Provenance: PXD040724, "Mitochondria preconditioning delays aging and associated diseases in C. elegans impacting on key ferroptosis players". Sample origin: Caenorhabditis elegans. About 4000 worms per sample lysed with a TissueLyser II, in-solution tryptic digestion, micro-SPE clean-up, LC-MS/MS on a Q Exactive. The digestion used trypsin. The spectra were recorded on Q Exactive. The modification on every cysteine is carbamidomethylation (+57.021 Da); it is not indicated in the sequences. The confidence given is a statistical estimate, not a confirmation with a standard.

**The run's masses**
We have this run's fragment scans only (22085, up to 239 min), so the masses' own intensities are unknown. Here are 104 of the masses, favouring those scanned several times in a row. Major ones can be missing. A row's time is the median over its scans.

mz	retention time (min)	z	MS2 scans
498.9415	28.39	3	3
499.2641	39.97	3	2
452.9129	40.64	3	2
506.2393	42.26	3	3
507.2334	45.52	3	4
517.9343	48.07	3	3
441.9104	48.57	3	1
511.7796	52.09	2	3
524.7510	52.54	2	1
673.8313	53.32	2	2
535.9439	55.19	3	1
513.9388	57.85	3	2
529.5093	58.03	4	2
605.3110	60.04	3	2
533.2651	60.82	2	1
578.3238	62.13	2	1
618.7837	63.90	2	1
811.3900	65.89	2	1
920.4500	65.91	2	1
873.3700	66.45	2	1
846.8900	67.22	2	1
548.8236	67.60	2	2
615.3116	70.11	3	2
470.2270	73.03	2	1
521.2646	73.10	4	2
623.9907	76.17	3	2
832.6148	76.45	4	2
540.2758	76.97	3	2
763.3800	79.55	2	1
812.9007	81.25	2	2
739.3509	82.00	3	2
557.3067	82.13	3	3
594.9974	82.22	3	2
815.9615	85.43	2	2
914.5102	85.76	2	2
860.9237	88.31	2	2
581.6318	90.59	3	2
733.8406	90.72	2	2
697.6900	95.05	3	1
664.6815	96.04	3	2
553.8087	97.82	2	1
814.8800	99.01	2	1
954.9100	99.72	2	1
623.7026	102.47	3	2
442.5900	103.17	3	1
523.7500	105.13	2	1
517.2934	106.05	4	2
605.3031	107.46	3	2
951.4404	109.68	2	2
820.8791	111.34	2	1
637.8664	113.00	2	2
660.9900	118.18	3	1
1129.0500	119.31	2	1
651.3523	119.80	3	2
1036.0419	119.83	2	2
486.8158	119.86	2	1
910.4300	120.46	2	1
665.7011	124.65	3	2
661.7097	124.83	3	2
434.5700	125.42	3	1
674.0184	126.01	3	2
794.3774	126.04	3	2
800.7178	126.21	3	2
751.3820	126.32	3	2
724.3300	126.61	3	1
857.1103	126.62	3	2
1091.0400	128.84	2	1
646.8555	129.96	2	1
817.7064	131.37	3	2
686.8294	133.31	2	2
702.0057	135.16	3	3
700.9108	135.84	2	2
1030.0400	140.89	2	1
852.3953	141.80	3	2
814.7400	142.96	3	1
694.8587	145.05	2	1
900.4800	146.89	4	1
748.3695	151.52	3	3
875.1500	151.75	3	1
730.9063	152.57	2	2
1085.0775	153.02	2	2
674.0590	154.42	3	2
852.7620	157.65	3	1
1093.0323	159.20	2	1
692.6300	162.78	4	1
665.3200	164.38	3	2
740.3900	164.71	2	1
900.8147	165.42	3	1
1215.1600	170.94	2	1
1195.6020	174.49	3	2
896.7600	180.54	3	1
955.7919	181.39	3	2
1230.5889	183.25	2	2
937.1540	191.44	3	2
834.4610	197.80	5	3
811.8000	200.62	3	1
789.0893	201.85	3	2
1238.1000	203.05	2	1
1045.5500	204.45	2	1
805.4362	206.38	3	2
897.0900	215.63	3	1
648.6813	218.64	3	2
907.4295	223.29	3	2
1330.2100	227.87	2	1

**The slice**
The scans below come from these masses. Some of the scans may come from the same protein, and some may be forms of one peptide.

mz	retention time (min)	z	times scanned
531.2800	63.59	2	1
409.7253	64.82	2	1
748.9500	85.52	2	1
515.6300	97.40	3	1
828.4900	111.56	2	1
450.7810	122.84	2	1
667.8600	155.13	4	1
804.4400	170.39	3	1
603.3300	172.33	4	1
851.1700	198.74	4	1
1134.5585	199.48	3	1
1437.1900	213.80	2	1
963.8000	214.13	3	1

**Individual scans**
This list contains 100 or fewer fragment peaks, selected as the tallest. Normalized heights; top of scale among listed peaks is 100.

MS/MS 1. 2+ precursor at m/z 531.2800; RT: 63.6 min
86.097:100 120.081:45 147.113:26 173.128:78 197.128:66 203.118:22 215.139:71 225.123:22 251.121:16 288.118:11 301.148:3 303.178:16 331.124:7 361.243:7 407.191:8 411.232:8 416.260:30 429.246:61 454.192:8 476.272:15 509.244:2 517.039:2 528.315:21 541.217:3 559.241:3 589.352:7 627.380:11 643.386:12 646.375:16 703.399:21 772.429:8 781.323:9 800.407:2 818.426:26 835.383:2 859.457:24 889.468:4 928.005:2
Annotated peaks:
y1 +K	147.113
y3 +TI	361.243
y4 +D	476.272
y5 +L	589.352
y6 +G	646.375
y7 +G	703.399
y8 +D	818.426
b2-H2O	225.123
b5-H2O	454.192
a2	215.139
Imm-L/I	86.097
ID: EIDGGLDTIK isolated at M+1 90%
Likely interfering peptide: ATDFVVPGAGK/2 at m/z 531.28, with b3 288.118, y5 429.246, y6 528.315, y7 627.380

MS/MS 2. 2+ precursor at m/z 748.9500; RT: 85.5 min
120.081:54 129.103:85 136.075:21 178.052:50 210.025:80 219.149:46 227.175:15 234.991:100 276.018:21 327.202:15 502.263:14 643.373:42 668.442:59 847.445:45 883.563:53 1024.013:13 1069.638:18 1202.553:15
Annotated peaks:
y6	668.442
y8 +SK	883.563
y9 +W	1069.638
b3 +LVN	327.202
ID: LVNTWSKPIIIGR 90%
Source protein: Isocitrate dehydrogenase [NADP] (idh-1, H9G2T4)

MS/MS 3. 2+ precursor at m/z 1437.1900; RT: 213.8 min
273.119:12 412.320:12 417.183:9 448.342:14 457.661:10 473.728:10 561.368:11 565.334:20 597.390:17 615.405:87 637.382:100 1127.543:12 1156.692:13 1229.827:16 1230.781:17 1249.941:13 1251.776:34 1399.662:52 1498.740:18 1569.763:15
Annotated peaks:
y5	565.334
y12	1399.662
y13 +V	1498.740
y14 +A	1569.763
b3 +NSA	273.119
ID: NSALETFANNLEAVCIETMEAGFLTK 60%
Source protein: Isocitrate dehydrogenase [NADP] (idh-1, H9G2T4), if the peptide is right

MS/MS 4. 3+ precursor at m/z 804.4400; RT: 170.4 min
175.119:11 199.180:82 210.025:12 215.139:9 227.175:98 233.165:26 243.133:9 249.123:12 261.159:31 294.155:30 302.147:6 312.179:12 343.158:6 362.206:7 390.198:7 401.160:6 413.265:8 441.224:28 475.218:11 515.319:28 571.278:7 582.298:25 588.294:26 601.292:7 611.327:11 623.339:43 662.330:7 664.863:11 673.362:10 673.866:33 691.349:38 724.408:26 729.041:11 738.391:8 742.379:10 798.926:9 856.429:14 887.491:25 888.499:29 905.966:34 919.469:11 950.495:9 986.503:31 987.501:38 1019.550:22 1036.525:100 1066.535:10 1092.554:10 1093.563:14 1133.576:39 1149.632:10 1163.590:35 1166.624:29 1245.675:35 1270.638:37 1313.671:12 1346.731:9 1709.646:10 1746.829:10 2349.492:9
Annotated peaks:
y1 +R	175.119
y2 +H	312.179
y3 +E	441.224
y5 +GI	611.327
y6 +L	724.408
y8 +FD	986.503
y9 +F	1133.576
y10 +H	1270.638
y12^2 +NV	742.379
y13^2 +L	798.926
y14^2 +D	856.429
y15^2 +V	905.966
y16^2 +Y	987.501
y18^2 +LP	1092.554
b2 +LI	227.175
a2	199.180
internal PYVD	475.218
ID: LILPYVDLNVHFFDLGIEHR isolated at M+1 99%
Source protein: Isocitrate dehydrogenase [NADP] (idh-1, H9G2T4)

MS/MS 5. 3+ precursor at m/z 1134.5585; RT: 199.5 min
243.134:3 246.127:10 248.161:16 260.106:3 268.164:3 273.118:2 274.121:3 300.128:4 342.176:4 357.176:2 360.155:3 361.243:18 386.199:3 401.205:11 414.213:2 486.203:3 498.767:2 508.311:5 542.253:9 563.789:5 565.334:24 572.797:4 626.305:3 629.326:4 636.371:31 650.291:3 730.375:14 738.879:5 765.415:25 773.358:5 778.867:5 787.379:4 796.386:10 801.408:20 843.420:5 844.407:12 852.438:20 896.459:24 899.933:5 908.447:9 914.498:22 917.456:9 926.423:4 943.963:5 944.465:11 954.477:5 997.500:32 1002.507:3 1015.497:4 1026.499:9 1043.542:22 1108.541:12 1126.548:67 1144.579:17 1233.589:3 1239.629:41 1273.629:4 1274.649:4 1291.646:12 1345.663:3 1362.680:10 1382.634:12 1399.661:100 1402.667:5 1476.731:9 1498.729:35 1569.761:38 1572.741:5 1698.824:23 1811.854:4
Annotated peaks:
y2 +TK	248.161
y3 +L	361.243
y4 +F	508.311
y5 +G	565.334
y6 +A	636.371
y7 +E	765.415
y8 +M	896.459
y9 +T	997.500
y10 +E	1126.548
y11 +I	1239.629
y12 +C	1399.661
y13 +V	1498.729
y14 +A	1569.761
y15 +E	1698.824
b4	401.205
b7 +KNS	730.375
b8 +A	801.408
b9 +L	914.498
b10 +E	1043.542
b11 +T	1144.579
b11^2	572.797
b12 +F	1291.646
b13 +A	1362.680
b14 +N	1476.731
b14^2	738.879
b16^2 +NL	852.438
y10-H2O	1108.541
y12-NH3	1382.634
y17-H2O^2	954.477
b3-H2O	268.164
b6-NH3	626.305
b7-NH3^2	357.176
b10-NH3	1026.499
b11-H2O^2	563.789
b12-H2O	1273.629
b12-NH3	1274.649
b13-NH3	1345.663
b15-H2O	1572.741
b15-NH3^2	787.379
b16-H2O^2	843.420
b17-NH3^2	908.447
b18-NH3^2	943.963
internal LE	243.134
internal CI-CO	246.127
internal VC	260.106
internal NSA	273.118
internal CI	274.121
internal ANN	300.128
internal NNL	342.176
ID: ATLDKNSALETFANNLEAVCIETMEAGFLTK 99%
Source protein: Isocitrate dehydrogenase [NADP] (idh-1, H9G2T4)

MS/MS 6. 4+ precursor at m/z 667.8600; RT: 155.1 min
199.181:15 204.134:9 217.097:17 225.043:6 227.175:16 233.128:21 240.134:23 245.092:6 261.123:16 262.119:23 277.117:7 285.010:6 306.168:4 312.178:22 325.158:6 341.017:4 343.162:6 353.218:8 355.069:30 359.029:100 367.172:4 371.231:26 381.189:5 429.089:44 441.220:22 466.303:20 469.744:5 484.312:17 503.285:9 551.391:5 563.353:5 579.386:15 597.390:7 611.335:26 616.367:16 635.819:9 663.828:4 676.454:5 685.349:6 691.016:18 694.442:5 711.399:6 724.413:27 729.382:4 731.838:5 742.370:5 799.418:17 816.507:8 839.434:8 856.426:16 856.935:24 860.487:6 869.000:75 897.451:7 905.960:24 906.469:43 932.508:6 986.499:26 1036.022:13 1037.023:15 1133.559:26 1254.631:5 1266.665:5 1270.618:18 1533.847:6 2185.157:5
Annotated peaks:
y2 +HR	312.178
y3 +E	441.220
y5 +GI	611.335
y5^2	306.168
y6 +L	724.413
y7 +D	839.434
y8 +F	986.499
y9 +F	1133.559
y10 +H	1270.618
y10^2	635.819
y11^2 +V	685.349
y12^2 +N	742.370
y14^2 +DL	856.426
y15^2 +V	905.960
y17^2 +PY	1036.022
y17^3	691.016
b3 +EKL	371.231
b4 +I	484.312
b5 +L	597.390
b6 +P	694.442
y15-NH3^2	897.451
b2-H2O	240.134
b3-H2O	353.218
b4-H2O	466.303
b5-H2O	579.386
internal DLN	343.162
y14^2 13C	856.935
y15^2 13C	906.469
ID: EKLILPYVDLNVHFFDLGIEHR isolated at M+1 90%
Source protein: Isocitrate dehydrogenase [NADP] (idh-1, H9G2T4)

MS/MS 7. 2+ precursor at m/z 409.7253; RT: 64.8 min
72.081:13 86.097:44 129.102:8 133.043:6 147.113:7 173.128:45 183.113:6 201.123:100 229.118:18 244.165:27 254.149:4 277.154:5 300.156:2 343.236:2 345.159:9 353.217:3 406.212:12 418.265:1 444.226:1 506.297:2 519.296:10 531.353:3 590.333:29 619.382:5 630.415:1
Annotated peaks:
y1 +K	147.113
y3 +CV	406.212
y4 +I	519.296
y5 +A	590.333
b2 +DL	229.118
b3 +A	300.156
y1-H2O	129.102
a2	201.123
internal AIC	345.159
internal AICV	444.226
Imm-V	72.081
Imm-L/I	86.097
Imm-C(cam)	133.043
ID: DLAICVK 99%
Source protein: Isocitrate dehydrogenase [NADP] (idh-1, H9G2T4)

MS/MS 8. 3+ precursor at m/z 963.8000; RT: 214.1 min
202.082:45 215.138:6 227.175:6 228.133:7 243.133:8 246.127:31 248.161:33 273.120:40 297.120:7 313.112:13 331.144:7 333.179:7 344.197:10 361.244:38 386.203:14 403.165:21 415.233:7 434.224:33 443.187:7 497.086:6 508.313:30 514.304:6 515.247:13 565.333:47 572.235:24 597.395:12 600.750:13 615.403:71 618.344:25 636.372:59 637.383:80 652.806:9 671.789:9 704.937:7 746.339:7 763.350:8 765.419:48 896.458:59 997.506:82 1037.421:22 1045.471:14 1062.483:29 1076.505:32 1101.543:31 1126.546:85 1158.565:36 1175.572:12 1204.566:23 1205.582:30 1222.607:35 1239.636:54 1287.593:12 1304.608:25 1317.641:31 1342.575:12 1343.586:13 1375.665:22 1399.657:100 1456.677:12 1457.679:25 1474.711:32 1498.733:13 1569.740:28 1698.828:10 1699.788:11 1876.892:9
Compared with scan 5, this peptide measures about 512.28 Da lighter. The peaks in common include that scan's y2, y3, y4, y5, y6 and y7.
Annotated peaks:
y2 +TK	248.161
y3 +L	361.244
y4 +F	508.313
y5 +G	565.333
y6 +A	636.372
y7 +E	765.419
b2 +NS	202.082
b3 +A	273.120
b4 +L	386.203
b5 +E	515.247
b10	1062.483
b11 +L	1175.572
b12 +E	1304.608
b13 +A	1375.665
b14 +V	1474.711
b17 +CIE	1876.892
b7-NH3	746.339
b10-NH3	1045.471
b12-NH3	1287.593
b14-NH3	1457.679
internal AVC	331.144
internal CIE	403.165
ID: NSALETFANNLEAVCIETM(ox)EAGFLTK 90%
Source protein: Isocitrate dehydrogenase [NADP] (idh-1, H9G2T4)

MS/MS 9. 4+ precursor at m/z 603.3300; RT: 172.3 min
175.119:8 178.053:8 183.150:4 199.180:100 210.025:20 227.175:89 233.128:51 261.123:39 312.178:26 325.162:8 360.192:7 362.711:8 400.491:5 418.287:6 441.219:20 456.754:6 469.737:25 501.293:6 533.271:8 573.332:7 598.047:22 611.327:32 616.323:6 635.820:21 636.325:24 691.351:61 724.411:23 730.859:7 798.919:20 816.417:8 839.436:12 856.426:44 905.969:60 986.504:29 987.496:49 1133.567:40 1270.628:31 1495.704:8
Annotated peaks:
y1 +R	175.119
y2 +H	312.178
y3 +E	441.219
y5 +GI	611.327
y6 +L	724.411
y6^2	362.711
y7 +D	839.436
y8 +F	986.504
y9 +F	1133.567
y10 +H	1270.628
y10^2	635.820
y13^2 +LNV	798.919
y14^2 +D	856.426
y15^2 +V	905.969
y16^2 +Y	987.496
b2 +LI	227.175
a2	199.180
internal PY-CO	233.128
internal PY	261.123
internal PYV	360.192
y10^2 13C	636.325
ID: LILPYVDLNVHFFDLGIEHR 99%
Source protein: Isocitrate dehydrogenase [NADP] (idh-1, H9G2T4)

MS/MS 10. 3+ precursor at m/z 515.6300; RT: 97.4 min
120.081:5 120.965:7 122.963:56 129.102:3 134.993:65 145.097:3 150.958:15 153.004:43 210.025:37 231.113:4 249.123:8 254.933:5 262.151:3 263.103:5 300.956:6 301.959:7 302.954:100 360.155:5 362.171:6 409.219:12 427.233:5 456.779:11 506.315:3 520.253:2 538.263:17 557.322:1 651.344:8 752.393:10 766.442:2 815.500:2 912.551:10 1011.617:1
Annotated peaks:
y8	815.500
y9 +P	912.551
y9^2	456.779
y10 +V	1011.617
y10^2	506.315
y1-H2O	129.102
a2	145.097
Imm-F	120.081
ID: ATDFVVPGAGKLEIK 60%
Source protein: Isocitrate dehydrogenase [NADP] (idh-1, H9G2T4), if the peptide is right

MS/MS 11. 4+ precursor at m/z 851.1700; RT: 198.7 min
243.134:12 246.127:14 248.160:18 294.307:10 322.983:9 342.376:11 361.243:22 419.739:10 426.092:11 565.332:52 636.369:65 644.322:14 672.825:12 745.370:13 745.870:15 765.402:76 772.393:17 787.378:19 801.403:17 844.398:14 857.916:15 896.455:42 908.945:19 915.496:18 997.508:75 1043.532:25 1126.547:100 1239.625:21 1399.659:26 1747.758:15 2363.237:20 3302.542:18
The same neutral mass as scan 5, at another charge. The peaks in common include scan 5's y5, y6, y7, y8, y9, y10, y11 and y12.
Annotated peaks:
y2 +TK	248.160
y3 +L	361.243
y5 +GF	565.332
y6 +A	636.369
y7 +E	765.402
y8 +M	896.455
y9 +T	997.508
y10 +E	1126.547
y11 +I	1239.625
y12 +C	1399.659
b8	801.403
b10 +LE	1043.532
b15-NH3^2	787.378
internal LE	243.134
ID: ATLDKNSALETFANNLEAVCIETMEAGFLTK 90%
Source protein: Isocitrate dehydrogenase [NADP] (idh-1, H9G2T4)

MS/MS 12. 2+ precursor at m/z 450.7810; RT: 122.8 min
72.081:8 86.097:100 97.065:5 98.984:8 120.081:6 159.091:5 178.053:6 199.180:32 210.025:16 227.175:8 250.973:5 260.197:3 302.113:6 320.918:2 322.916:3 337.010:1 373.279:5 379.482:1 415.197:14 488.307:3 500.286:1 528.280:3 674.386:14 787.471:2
Annotated peaks:
y2 +IK	260.197
y3 +L	373.279
y4 +D	488.307
y5 +W	674.386
y6 +I	787.471
b2 +II	227.175
b4 +WD	528.280
a2	199.180
a4	500.286
internal WD	302.113
internal IWD	415.197
Imm-L/I	86.097
Imm-W	159.091
ID: IIWDLIK 99%
Source protein: Isocitrate dehydrogenase [NADP] (idh-1, H9G2T4)

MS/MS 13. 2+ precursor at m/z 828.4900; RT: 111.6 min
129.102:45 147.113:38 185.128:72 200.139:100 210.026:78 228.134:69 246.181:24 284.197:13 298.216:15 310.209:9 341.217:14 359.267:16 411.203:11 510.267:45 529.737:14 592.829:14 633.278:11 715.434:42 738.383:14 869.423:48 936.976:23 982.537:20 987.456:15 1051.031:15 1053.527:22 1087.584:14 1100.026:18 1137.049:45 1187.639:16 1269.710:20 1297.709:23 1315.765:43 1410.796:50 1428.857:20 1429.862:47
Annotated peaks:
y1 +K	147.113
y2 +V	246.181
y3 +I	359.267
y12	1315.765
y13 +L	1428.857
b2 +NI	228.134
b3 +L	341.217
b10	1087.584
b11^2 +P	592.829
b12 +I	1297.709
b13 +I	1410.796
y1-H2O	129.102
a2	200.139
internal ILG	284.197
ID: NILGGTVFREPIIVK 90%
Source protein: Isocitrate dehydrogenase [NADP] (idh-1, H9G2T4)

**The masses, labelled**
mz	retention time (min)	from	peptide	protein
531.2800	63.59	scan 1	EIDGGLDTIK isolated at M+1	-
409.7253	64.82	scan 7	DLAICVK	idh-1
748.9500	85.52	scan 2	LVNTWSKPIIIGR	idh-1
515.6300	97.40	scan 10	ATDFVVPGAGKLEIK (uncertain)	idh-1, if the peptide is right
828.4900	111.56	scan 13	NILGGTVFREPIIVK	idh-1
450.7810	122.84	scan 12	IIWDLIK	idh-1
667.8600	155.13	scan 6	EKLILPYVDLNVHFFDLGIEHR isolated at M+1	idh-1
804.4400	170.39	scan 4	LILPYVDLNVHFFDLGIEHR isolated at M+1	idh-1
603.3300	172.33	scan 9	LILPYVDLNVHFFDLGIEHR	idh-1
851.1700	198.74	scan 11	ATLDKNSALETFANNLEAVCIETMEAGFLTK	idh-1
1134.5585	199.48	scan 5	ATLDKNSALETFANNLEAVCIETMEAGFLTK	idh-1
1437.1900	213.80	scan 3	NSALETFANNLEAVCIETMEAGFLTK (uncertain)	idh-1, if the peptide is right
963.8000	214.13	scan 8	NSALETFANNLEAVCIETM(ox)EAGFLTK	idh-1

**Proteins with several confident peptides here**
- Scans 2, 4, 5, 6, 7, 8, 9, 11, 12 and 13: 8 peptides of Isocitrate dehydrogenase [NADP] (idh-1, H9G2T4). These scans cover residues 45-73, 125-139, 144-156 and 366-403 of its 435 residues. Scans 3 and 10 may belong here too.